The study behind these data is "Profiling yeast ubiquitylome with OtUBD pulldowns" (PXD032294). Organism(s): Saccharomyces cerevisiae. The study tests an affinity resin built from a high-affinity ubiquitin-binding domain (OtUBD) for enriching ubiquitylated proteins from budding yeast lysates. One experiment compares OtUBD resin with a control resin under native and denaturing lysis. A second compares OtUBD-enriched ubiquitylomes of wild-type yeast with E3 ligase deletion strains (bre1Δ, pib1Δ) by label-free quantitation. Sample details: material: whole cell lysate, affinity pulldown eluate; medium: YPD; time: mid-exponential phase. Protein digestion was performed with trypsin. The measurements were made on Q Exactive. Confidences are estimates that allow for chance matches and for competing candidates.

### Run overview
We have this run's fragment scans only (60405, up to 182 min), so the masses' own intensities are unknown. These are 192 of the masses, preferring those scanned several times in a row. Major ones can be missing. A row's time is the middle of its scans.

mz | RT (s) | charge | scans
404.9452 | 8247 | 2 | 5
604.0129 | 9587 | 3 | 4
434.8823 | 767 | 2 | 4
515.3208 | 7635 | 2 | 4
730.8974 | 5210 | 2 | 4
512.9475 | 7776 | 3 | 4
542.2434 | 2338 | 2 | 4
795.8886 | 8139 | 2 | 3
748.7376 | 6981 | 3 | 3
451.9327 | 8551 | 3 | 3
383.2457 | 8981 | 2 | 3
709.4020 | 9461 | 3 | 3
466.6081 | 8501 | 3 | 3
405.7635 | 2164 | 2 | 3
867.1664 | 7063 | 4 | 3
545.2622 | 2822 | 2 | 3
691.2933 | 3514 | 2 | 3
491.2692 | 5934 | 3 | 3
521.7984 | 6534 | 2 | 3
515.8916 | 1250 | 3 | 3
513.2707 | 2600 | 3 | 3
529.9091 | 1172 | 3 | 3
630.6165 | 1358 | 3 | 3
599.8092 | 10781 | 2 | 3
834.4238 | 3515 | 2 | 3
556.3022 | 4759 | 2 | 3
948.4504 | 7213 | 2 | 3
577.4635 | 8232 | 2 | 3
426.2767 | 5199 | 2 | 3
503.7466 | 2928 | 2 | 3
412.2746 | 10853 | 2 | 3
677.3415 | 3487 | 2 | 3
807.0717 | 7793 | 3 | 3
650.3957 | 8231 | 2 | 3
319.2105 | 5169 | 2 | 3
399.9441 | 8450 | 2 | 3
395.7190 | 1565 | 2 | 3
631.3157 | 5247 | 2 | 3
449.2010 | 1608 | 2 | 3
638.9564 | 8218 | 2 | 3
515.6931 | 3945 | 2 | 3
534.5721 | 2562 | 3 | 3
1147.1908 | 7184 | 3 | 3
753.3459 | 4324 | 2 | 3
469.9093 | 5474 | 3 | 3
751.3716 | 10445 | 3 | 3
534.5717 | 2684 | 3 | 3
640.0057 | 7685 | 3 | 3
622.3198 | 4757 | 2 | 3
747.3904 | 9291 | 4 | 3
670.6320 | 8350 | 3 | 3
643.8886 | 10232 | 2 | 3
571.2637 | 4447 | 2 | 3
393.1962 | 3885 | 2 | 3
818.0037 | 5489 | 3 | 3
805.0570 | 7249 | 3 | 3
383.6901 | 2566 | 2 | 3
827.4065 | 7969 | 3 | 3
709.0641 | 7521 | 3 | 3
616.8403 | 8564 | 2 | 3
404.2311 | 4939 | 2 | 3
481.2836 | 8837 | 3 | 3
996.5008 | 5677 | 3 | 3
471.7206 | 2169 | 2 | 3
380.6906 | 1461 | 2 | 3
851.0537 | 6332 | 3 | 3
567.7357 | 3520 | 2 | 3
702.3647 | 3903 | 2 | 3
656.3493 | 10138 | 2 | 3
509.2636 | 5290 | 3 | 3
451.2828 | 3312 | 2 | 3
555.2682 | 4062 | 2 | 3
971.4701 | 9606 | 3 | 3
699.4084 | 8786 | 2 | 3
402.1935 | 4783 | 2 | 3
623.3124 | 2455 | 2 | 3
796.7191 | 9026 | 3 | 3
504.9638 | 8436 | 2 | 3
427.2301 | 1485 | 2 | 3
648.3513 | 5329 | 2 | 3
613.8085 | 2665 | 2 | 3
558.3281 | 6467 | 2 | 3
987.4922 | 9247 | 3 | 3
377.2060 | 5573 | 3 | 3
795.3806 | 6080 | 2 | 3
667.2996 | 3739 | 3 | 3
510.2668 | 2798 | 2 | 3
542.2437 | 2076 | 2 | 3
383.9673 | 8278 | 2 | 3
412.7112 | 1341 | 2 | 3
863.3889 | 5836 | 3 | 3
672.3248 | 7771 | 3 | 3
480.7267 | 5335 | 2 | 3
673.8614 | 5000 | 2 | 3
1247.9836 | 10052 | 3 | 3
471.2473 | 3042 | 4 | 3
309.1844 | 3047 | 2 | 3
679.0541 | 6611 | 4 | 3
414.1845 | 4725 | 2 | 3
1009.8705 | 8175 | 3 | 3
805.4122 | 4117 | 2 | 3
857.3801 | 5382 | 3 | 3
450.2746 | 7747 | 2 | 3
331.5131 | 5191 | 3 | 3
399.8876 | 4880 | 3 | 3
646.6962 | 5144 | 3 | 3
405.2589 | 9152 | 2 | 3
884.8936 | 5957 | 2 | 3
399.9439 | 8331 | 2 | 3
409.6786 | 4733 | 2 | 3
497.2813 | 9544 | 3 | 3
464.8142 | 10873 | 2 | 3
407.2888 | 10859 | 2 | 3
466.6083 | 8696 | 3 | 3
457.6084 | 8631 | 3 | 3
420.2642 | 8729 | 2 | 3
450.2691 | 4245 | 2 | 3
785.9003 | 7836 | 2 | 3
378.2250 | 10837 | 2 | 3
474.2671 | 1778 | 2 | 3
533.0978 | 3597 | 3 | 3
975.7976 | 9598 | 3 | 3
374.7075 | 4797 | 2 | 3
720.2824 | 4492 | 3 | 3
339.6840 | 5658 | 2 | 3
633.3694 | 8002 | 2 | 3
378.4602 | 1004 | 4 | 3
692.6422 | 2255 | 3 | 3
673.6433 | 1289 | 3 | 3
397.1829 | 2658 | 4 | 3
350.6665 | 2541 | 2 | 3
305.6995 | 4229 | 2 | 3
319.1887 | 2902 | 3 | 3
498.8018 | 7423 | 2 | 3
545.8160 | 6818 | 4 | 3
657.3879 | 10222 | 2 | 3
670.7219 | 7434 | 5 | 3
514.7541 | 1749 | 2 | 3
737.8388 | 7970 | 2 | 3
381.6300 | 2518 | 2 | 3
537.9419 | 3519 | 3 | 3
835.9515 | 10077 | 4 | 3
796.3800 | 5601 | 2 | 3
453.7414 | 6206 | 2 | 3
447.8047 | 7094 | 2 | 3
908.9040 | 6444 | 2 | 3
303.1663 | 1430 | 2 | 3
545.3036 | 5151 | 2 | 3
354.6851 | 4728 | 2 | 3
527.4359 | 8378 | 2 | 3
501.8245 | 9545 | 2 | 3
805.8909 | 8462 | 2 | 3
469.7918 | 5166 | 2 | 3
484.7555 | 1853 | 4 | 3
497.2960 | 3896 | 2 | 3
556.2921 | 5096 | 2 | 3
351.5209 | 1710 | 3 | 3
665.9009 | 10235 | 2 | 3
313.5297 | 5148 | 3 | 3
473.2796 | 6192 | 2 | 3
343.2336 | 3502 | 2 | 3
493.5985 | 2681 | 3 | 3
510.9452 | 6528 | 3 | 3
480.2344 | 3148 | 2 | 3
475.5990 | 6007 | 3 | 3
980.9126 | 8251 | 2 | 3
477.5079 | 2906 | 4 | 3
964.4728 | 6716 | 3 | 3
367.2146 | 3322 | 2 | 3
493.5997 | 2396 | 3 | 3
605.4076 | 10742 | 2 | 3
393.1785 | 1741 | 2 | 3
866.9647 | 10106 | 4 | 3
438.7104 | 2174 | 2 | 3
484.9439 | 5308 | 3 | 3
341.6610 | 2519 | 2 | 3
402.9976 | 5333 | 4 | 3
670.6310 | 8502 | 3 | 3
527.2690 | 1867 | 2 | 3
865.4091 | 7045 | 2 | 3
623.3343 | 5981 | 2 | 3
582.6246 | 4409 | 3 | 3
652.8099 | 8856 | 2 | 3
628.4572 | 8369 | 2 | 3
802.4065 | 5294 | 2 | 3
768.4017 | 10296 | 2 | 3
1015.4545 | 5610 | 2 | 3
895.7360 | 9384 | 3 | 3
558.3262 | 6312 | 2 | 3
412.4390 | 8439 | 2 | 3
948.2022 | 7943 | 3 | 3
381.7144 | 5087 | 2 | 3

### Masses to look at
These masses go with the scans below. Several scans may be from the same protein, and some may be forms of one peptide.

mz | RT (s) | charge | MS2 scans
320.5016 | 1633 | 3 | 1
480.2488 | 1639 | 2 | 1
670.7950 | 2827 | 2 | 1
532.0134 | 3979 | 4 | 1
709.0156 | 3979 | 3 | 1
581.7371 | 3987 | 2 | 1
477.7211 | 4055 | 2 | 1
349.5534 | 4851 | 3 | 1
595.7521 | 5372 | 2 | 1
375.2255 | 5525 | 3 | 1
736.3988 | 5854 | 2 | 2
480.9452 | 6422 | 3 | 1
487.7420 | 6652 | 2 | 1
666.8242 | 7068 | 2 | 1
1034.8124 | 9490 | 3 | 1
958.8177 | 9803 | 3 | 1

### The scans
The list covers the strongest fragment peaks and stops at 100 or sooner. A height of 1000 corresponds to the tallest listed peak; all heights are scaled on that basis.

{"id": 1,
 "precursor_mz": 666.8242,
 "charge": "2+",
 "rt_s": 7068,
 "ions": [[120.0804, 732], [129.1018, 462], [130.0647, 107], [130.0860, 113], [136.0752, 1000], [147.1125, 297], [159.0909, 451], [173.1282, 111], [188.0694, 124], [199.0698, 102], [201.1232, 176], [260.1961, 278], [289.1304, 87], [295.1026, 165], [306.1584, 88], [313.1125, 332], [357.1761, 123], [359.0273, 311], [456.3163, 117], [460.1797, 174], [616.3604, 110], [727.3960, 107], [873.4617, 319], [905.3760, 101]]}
Ion assignments:
147.1125 → y(1) +K
260.1961 → y(2) +L
616.3604 → y(5) +DLQ
873.4617 → y(7) +EQ
199.0698 → b(2) +[Gln->pyro-Glu]-QS
313.1125 → b(3) +N
460.1797 → b(4) +F
129.1018 → y(1)-18
130.0860 → y(1)-17
727.3960 → y(6)-17
295.1026 → b(3)-18
357.1761 → internal QDL
120.0804 → imm F
Top candidate: [Gln->pyro-Glu]-QSNFEQDLQLK
Certainty: almost certain

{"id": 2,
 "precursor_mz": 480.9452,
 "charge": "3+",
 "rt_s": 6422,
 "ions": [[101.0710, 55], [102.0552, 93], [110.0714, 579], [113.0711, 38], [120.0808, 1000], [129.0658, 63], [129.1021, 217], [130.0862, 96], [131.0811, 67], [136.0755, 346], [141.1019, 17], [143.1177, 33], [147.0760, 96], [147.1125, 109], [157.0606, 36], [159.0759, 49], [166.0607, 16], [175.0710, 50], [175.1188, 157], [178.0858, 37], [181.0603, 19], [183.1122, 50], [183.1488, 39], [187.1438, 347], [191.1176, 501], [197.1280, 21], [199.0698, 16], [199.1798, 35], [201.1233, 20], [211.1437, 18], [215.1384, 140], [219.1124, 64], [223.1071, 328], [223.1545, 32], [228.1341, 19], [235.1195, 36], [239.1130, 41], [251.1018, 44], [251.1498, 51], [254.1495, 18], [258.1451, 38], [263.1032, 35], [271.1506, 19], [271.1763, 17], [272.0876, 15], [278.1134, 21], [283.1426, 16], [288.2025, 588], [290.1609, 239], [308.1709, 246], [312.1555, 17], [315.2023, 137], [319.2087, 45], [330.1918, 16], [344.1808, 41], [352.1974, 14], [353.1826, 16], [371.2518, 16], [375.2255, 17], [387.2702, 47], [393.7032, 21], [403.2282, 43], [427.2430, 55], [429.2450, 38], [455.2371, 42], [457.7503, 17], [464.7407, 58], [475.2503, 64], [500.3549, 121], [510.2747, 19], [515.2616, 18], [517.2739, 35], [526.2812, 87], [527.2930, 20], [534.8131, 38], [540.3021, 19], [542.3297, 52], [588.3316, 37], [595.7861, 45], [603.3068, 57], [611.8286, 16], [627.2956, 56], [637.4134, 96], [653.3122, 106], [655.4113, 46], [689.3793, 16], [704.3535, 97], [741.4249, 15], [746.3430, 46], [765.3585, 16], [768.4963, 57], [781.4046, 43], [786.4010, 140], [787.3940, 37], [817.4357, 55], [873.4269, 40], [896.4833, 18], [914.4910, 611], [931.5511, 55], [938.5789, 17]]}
Ion assignments:
147.1125 → y(1) +K
315.2023 → y(3) +PA
429.2450 → y(4) +N
542.3297 → y(5) +L
655.4113 → y(6) +I
768.4963 → y(7) +L
931.5511 → y(8) +Y
534.8131 → y(9)^2+ +H
159.0759 → b(2) +GT
129.1021 → y(1)-18
130.0862 → y(1)-17
201.1233 → y(2)-17
254.1495 → b(3)-18
131.0811 → a(2)
352.1974 → internal LTH
515.2616 → internal LTHY
527.2930 → internal HYLI
110.0714 → imm H
136.0755 → imm Y
Top candidate: GTLTHYLILNPAK
Certainty: almost certain
Apparently also in the isolation window: AFGIHPLTAEDIR (3+, m/z 480.59): y(1) 175.1188, b(2) 219.1124, y(2) 288.2025, y(3) 403.2282, y(5) 603.3068, y(6) 704.3535, y(7) 817.4357, y(8) 914.4910

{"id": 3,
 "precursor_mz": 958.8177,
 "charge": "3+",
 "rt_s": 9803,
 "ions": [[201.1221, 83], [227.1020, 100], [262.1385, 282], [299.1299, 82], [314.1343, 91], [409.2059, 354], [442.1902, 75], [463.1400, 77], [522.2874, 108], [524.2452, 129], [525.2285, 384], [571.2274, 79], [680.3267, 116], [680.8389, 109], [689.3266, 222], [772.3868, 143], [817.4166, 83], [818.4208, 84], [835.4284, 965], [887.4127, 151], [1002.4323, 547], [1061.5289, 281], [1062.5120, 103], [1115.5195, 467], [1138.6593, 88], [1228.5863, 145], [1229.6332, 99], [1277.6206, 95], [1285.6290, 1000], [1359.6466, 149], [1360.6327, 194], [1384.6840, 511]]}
Ion assignments:
262.1385 → y(2) +DK
409.2059 → y(3) +F
522.2874 → y(4) +L
772.3868 → y(6) +SY
887.4127 → y(7) +D
1002.4323 → y(8) +D
1115.5195 → y(9) +L
1228.5863 → y(10) +L
1285.6290 → y(11) +G
1384.6840 → y(12) +V
524.2452 → b(5)
835.4284 → b(8) +PTI
1061.5289 → b(10) +PE
689.3266 → b(13)^2+ +SQT
817.4166 → b(8)-18
1359.6466 → b(13)-18
1360.6327 → b(13)-17
680.3267 → b(13)-18^2+
201.1221 → a(2)
227.1020 → internal PE
314.1343 → internal PES
442.1902 → internal PESQ
818.4208 → b(8)-18 13C
Top candidate: DIASHPTIPESQTIVGLLDDSYLFDK
Certainty: almost certain

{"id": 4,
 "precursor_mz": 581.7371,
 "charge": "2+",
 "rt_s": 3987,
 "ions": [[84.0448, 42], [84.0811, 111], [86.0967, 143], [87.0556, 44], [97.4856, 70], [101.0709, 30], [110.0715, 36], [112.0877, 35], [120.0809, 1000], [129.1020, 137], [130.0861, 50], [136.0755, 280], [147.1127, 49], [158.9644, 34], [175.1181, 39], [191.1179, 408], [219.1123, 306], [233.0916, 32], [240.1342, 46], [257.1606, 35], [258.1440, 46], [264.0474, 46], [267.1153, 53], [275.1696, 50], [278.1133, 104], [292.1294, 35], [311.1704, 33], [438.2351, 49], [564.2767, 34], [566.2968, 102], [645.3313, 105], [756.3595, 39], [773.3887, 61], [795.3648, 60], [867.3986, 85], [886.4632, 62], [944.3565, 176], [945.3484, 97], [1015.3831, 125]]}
Ion assignments:
147.1127 → y(1) +K
275.1696 → y(2) +Q
438.2351 → y(3) +Y
566.2968 → y(4) +Q
795.3648 → y(6) +ND
944.3565 → y(7) +C[Methylthio]
1015.3831 → y(8) +A
219.1123 → b(2) +FA
129.1020 → y(1)-18
130.0861 → y(1)-17
257.1606 → y(2)-18
258.1440 → y(2)-17
191.1179 → a(2)
264.0474 → internal C[Methylthio]N
292.1294 → internal QY
84.0448 → imm Q-17
84.0811 → imm K-17
87.0556 → imm N
101.0709 → imm Q
120.0809 → imm F
136.0755 → imm Y
Top candidate: FAC[Methylthio]NDQYQK
Certainty: almost certain

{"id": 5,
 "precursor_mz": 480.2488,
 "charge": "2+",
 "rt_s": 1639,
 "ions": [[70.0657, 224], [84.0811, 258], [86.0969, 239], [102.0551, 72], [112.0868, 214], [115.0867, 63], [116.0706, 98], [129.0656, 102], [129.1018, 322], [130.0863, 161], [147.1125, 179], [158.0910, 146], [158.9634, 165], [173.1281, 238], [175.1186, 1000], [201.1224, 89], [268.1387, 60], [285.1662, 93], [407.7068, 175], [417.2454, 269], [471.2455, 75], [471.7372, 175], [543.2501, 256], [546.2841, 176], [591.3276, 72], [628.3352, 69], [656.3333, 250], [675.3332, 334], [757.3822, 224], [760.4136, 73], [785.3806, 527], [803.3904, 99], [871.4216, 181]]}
Ion assignments:
175.1186 → y(1) +R
417.2454 → y(3) +LE
546.2841 → y(4) +E
675.3332 → y(5) +E
129.0656 → b(2) +AG
285.1662 → b(3) +R
543.2501 → b(5) +EE
656.3333 → b(6) +L
785.3806 → b(7) +E
158.0910 → y(1)-17
407.7068 → y(6)-17^2+
871.4216 → y(7)-17
268.1387 → b(3)-17
757.3822 → a(7)
471.2455 → parent-18^2+
471.7372 → parent-17^2+
86.0969 → imm L/I
102.0551 → imm E
112.0868 → imm R-17
Top candidate: AGREELER
Certainty: almost certain

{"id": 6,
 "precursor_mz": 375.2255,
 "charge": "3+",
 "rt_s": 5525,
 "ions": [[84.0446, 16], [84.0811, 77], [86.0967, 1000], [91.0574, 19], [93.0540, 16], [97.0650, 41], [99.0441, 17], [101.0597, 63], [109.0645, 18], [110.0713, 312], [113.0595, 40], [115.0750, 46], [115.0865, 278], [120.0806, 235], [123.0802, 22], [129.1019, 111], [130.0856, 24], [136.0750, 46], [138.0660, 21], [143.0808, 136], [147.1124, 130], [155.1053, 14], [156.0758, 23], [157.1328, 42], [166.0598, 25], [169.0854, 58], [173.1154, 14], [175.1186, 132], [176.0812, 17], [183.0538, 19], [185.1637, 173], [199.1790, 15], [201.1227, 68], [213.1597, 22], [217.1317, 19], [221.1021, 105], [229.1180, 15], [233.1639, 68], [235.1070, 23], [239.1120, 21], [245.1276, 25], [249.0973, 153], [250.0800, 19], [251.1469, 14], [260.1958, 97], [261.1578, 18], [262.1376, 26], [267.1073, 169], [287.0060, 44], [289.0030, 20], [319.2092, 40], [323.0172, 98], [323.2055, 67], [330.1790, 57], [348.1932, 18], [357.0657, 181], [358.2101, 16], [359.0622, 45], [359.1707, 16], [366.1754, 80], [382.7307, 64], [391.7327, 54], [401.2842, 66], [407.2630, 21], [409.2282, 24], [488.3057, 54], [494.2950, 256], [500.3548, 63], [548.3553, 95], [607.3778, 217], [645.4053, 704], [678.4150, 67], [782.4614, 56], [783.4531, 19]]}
Ion assignments:
175.1186 → y(1) +R
401.2842 → y(3) +LI
548.3553 → y(4) +F
645.4053 → y(5) +P
323.2055 → y(5)^2+
782.4614 → y(6) +H
391.7327 → y(6)^2+
213.1597 → b(2) +LV
185.1637 → a(2)
201.1227 → internal VE-28
217.1317 → internal PF-28
229.1180 → internal VE
233.1639 → internal FL-28
239.1120 → internal EH-28
245.1276 → internal PF
249.0973 → internal EH-18
261.1578 → internal FL
267.1073 → internal EH
358.2101 → internal PFL
366.1754 → internal VEH
84.0446 → imm E-18
86.0967 → imm L/I
110.0713 → imm H
120.0806 → imm F
Top candidate: LVEHPFLIR
Certainty: almost certain

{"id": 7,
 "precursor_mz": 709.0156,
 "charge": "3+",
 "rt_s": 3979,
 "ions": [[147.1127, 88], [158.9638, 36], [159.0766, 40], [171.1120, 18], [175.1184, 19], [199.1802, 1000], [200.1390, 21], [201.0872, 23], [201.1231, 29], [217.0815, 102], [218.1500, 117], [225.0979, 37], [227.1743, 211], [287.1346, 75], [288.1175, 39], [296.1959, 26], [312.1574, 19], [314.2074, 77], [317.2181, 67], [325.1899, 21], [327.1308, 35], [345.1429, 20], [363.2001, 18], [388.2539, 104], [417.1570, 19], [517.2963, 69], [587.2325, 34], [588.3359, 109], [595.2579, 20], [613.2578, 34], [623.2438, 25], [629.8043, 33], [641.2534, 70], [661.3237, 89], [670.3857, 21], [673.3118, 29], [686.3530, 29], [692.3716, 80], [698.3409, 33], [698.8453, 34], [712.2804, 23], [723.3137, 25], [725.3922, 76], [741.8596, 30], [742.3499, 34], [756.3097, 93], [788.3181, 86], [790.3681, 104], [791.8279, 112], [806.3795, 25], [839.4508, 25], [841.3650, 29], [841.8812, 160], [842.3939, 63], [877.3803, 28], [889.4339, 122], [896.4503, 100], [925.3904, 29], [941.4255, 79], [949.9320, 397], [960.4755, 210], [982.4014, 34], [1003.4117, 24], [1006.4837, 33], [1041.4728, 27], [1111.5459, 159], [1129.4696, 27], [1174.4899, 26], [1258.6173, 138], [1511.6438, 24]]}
Ion assignments:
147.1127 → y(1) +K
218.1500 → y(2) +A
317.2181 → y(3) +V
388.2539 → y(4) +A
517.2963 → y(5) +E
588.3359 → y(6) +A
725.3922 → y(7) +H
363.2001 → y(7)^2+
896.4503 → y(9) +GN
1111.5459 → y(11) +SQ
1258.6173 → y(12) +F
629.8043 → y(12)^2+
698.3409 → y(13)^2+ +H
741.8596 → y(14)^2+ +S
806.3795 → y(15)^2+ +E
949.9320 → y(18)^2+ +SEA
1006.4837 → y(19)^2+ +I
227.1743 → b(2) +LI
314.2074 → b(3) +S
200.1390 → y(2)-18
201.1231 → y(2)-17
941.4255 → y(18)-17^2+
296.1959 → b(3)-18
199.1802 → a(2)
171.1120 → internal AV
201.0872 → internal EA
217.0815 → internal SE
225.0979 → internal SH
288.1175 → internal SEA
698.8453 → y(13)^2+ 13C
Top candidate: LISEAESHFSQGNHAEAVAK
Certainty: almost certain

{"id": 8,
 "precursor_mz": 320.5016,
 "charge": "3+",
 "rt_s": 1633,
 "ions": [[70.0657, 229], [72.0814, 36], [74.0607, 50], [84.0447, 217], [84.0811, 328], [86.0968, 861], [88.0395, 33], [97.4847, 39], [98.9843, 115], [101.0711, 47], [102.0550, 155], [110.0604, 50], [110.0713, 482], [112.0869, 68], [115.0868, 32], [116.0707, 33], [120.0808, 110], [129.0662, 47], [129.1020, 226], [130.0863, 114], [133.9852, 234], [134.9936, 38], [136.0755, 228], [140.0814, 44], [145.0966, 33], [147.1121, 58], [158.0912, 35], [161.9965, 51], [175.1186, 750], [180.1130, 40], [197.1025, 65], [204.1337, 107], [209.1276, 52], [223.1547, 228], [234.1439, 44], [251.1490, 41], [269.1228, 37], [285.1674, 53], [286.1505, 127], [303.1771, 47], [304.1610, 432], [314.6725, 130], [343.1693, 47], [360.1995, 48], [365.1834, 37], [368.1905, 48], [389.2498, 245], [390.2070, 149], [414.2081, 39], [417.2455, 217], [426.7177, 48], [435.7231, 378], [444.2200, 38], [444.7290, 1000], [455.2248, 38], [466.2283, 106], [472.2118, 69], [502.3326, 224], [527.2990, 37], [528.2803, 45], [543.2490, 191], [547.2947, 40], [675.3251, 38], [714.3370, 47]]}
Same neutral mass as scan 5, at another charge and at about the same time. Shared peaks include that scan's b(2), b(3), b(5), y(1), y(3) and y(5).
Ion assignments:
175.1186 → y(1) +R
304.1610 → y(2) +E
417.2455 → y(3) +L
209.1276 → y(3)^2+
675.3251 → y(5) +EE
444.7290 → y(7)^2+ +GR
129.0662 → b(2) +AG
285.1674 → b(3) +R
414.2081 → b(4) +E
543.2490 → b(5) +E
158.0912 → y(1)-17
286.1505 → y(2)-18
528.2803 → y(4)-18
435.7231 → y(7)-18^2+
101.0711 → a(2)
343.1693 → internal GRE
472.2118 → internal GREE
84.0447 → imm E-18
86.0968 → imm L/I
102.0550 → imm E
112.0869 → imm R-17
Top candidate: AGREELER
Certainty: almost certain

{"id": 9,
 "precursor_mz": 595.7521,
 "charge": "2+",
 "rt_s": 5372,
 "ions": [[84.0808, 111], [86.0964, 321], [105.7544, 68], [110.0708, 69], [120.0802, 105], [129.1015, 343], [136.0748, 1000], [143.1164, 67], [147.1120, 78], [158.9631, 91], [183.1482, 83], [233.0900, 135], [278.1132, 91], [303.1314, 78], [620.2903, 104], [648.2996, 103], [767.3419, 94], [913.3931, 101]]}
Ion assignments:
147.1120 → y(1) +K
913.3931 → y(7)
278.1132 → b(2) +YN
129.1015 → y(1)-18
648.2996 → y(5)-17
84.0808 → imm K-17
120.0802 → imm F
136.0748 → imm Y
Top candidate: YNC[Methylthio]VQEFNK
Certainty: highly likely

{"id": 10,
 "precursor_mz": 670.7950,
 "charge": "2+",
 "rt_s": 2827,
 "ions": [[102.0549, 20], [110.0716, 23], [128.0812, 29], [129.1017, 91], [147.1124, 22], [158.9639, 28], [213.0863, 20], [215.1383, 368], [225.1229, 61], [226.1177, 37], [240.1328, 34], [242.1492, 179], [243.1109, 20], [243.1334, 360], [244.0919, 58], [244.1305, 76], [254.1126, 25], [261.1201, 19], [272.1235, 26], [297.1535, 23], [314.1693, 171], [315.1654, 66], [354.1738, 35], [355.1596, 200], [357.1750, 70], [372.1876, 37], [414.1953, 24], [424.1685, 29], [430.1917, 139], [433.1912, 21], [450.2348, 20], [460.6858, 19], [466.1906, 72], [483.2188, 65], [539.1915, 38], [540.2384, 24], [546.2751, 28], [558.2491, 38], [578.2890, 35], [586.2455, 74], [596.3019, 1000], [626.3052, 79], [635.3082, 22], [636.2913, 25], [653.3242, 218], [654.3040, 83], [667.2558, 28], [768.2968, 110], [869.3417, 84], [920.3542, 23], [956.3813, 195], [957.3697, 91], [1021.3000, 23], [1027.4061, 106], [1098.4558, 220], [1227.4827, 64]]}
Ion assignments:
147.1124 → y(1) +K
424.1685 → y(3) +QC[Methylthio]
539.1915 → y(4) +D
667.2558 → y(5) +Q
768.2968 → y(6) +T
869.3417 → y(7) +T
956.3813 → y(8) +S
1027.4061 → y(9) +A
1098.4558 → y(10) +A
1227.4827 → y(11) +E
243.1334 → b(2) +IE
314.1693 → b(3) +A
129.1017 → y(1)-18
225.1229 → b(2)-18
215.1383 → a(2)
254.1126 → internal EAA-18
272.1235 → internal EAA
102.0549 → imm E
Top candidate: IEAASTTQDQC[Methylthio]K
Certainty: almost certain

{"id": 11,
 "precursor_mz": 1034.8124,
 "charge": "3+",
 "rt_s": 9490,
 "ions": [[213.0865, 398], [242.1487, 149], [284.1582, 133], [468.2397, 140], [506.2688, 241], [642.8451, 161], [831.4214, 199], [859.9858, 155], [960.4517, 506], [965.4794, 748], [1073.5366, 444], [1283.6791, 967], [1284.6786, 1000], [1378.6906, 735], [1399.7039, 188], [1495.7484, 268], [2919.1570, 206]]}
Ion assignments:
468.2397 → y(4)
831.4214 → y(7) +SYL
960.4517 → y(8) +E
1073.5366 → y(9) +L
1283.6791 → y(11) +PL
1495.7484 → y(13) +PD
284.1582 → b(3)-18
213.0865 → internal PD
242.1487 → internal LQ
1284.6786 → y(11) 13C
Top candidate: TSLQGGNEDATTSDDNPDPLLESYLSSFK as its M+1 isotope
Certainty: about even

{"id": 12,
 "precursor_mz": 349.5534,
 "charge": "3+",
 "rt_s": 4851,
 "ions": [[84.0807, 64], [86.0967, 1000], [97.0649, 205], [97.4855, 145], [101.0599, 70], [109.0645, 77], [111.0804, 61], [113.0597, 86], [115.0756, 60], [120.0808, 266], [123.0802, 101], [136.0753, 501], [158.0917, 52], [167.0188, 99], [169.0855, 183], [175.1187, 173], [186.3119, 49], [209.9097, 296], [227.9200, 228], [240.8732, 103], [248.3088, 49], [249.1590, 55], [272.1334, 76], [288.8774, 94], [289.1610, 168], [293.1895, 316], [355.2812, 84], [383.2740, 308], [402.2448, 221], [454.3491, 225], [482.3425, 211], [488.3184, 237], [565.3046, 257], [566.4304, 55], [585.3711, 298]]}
Ion assignments:
175.1187 → y(1) +R
289.1610 → y(2) +N
402.2448 → y(3) +I
565.3046 → y(4) +Y
383.2740 → b(3) +RLL
482.3425 → b(4) +V
158.0917 → y(1)-17
272.1334 → y(2)-17
355.2812 → a(3)
454.3491 → a(4)
86.0967 → imm L/I
136.0753 → imm Y
Top candidate: RLLVYINR
Certainty: almost certain

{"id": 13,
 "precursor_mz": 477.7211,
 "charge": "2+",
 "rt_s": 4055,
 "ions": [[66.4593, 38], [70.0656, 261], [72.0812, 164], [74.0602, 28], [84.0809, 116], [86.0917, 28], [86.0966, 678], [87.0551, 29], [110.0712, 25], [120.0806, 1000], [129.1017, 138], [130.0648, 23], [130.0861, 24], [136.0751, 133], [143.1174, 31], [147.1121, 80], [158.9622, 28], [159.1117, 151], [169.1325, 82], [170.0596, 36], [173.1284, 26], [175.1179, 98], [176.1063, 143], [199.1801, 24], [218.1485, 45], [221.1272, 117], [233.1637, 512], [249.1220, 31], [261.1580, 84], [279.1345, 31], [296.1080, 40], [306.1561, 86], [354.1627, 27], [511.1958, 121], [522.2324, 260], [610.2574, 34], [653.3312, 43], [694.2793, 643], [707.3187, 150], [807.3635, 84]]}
Ion assignments:
175.1179 → y(1) +R
306.1561 → y(2) +M
522.2324 → y(4) +SE
694.2793 → y(6) +GD
807.3635 → y(7) +L
261.1580 → b(2) +FL
233.1637 → a(2)
86.0966 → imm L/I
120.0806 → imm F
Top candidate: FLGDSEMR
Certainty: almost certain

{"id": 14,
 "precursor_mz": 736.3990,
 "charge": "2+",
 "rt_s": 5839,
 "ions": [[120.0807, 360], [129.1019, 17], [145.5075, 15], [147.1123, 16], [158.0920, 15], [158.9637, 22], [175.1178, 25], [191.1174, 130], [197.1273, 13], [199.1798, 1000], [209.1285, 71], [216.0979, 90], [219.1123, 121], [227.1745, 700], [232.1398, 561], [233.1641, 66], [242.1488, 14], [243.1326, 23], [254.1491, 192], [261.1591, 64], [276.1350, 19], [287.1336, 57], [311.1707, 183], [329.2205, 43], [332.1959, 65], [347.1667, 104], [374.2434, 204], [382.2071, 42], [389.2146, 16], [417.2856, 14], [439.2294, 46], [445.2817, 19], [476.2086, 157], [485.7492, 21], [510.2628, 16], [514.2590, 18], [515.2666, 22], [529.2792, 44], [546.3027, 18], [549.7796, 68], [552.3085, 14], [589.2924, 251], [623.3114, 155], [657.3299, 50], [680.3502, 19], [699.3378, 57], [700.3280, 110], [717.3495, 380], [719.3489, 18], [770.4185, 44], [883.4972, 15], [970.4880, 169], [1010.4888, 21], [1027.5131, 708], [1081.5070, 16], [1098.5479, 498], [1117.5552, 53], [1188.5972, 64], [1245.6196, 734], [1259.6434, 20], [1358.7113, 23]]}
Ion assignments: no assignments
Top candidate: no reliable match

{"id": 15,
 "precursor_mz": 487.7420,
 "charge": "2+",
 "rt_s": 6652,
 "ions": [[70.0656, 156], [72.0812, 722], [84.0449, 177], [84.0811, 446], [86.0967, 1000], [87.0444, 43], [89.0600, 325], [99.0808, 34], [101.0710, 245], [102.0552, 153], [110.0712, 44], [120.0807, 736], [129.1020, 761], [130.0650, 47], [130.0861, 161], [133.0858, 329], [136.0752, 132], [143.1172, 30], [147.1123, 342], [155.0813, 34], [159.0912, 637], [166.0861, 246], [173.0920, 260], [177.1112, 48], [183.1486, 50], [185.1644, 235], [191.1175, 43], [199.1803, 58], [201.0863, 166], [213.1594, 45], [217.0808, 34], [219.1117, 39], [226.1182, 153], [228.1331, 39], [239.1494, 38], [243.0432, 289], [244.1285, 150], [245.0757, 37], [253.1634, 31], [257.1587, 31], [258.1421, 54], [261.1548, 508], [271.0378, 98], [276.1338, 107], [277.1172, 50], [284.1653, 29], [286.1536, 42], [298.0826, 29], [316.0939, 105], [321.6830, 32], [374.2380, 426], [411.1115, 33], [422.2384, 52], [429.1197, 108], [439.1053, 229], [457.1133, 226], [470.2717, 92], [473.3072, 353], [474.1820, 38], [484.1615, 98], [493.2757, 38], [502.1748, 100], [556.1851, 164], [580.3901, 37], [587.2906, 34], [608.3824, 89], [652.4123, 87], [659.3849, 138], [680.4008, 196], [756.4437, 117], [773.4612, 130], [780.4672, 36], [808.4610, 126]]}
Ion assignments: no assignments
Top candidate: none found

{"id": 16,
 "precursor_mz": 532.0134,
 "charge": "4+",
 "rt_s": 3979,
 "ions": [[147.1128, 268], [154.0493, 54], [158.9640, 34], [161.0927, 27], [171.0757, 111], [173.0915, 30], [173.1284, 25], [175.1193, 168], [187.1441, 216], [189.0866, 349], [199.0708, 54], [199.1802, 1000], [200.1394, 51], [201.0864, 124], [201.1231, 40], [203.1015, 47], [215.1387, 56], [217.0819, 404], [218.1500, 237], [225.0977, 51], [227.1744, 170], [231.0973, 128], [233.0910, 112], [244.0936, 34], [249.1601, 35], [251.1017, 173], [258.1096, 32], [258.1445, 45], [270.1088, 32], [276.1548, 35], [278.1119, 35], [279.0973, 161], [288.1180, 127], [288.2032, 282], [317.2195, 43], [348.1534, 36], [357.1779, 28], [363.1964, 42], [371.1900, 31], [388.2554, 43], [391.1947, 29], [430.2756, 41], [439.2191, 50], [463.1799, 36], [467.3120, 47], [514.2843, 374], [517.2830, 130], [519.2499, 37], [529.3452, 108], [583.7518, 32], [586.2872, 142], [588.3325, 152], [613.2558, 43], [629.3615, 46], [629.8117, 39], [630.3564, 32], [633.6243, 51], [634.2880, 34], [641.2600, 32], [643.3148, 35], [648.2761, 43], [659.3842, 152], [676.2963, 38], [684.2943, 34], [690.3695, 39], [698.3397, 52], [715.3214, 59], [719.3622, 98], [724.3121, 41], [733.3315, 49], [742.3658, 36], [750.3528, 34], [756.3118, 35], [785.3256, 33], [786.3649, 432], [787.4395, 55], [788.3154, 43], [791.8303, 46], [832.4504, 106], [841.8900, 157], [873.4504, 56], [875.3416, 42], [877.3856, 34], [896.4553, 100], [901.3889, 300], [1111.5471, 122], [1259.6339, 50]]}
The same neutral mass as scan 7, at another charge and at about the same time. Shared peaks include that scan's y(3), y(4), y(6), y(7)^2+, y(9), y(11), y(12)^2+ and y(13)^2+.
Ion assignments:
147.1128 → y(1) +K
218.1500 → y(2) +A
317.2195 → y(3) +V
388.2554 → y(4) +A
588.3325 → y(6) +AE
363.1964 → y(7)^2+ +H
896.4553 → y(9) +GN
1111.5471 → y(11) +SQ
371.1900 → y(11)^3+
629.8117 → y(12)^2+ +F
698.3397 → y(13)^2+ +H
841.8900 → y(16)^2+ +AES
633.6243 → y(18)^3+ +SE
227.1744 → b(2) +LI
514.2843 → b(5) +SEA
200.1394 → y(2)-18
201.1231 → y(2)-17
199.1802 → a(2)
270.1088 → internal SEA-18
288.1180 → internal SEA
Top candidate: LISEAESHFSQGNHAEAVAK
Certainty: almost certain

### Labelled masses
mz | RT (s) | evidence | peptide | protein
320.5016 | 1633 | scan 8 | AGREELER | QCR8
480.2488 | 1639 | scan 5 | AGREELER | QCR8
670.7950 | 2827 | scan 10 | IEAASTTQDQC[Methylthio]K | RPB8
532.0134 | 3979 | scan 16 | LISEAESHFSQGNHAEAVAK | RNQ1
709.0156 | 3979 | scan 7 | LISEAESHFSQGNHAEAVAK | RNQ1
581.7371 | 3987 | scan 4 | FAC[Methylthio]NDQYQK | ODC2
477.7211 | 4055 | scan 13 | FLGDSEMR | RDH54
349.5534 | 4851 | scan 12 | RLLVYINR | TRM11
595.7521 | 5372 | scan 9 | YNC[Methylthio]VQEFNK | TRM11
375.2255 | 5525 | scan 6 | LVEHPFLIR | TPK2
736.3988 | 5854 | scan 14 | not assigned | -
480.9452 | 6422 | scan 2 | GTLTHYLILNPAK | YIM1
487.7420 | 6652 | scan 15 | not assigned | -
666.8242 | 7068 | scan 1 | [Gln->pyro-Glu]-QSNFEQDLQLK | TRM11
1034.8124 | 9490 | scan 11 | TSLQGGNEDATTSDDNPDPLLESYLSSFK as its M+1 isotope (uncertain) | COG3, if the peptide is right
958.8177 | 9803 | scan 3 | DIASHPTIPESQTIVGLLDDSYLFDK | COG3

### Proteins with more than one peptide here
- Scans 1, 9 and 12: 3 peptides of tRNA (guanine(10)-N(2))-methyltransferase (TRM11, Q12463). These scans cover residues 86-96, 386-394 and 398-405 of its 433 residues.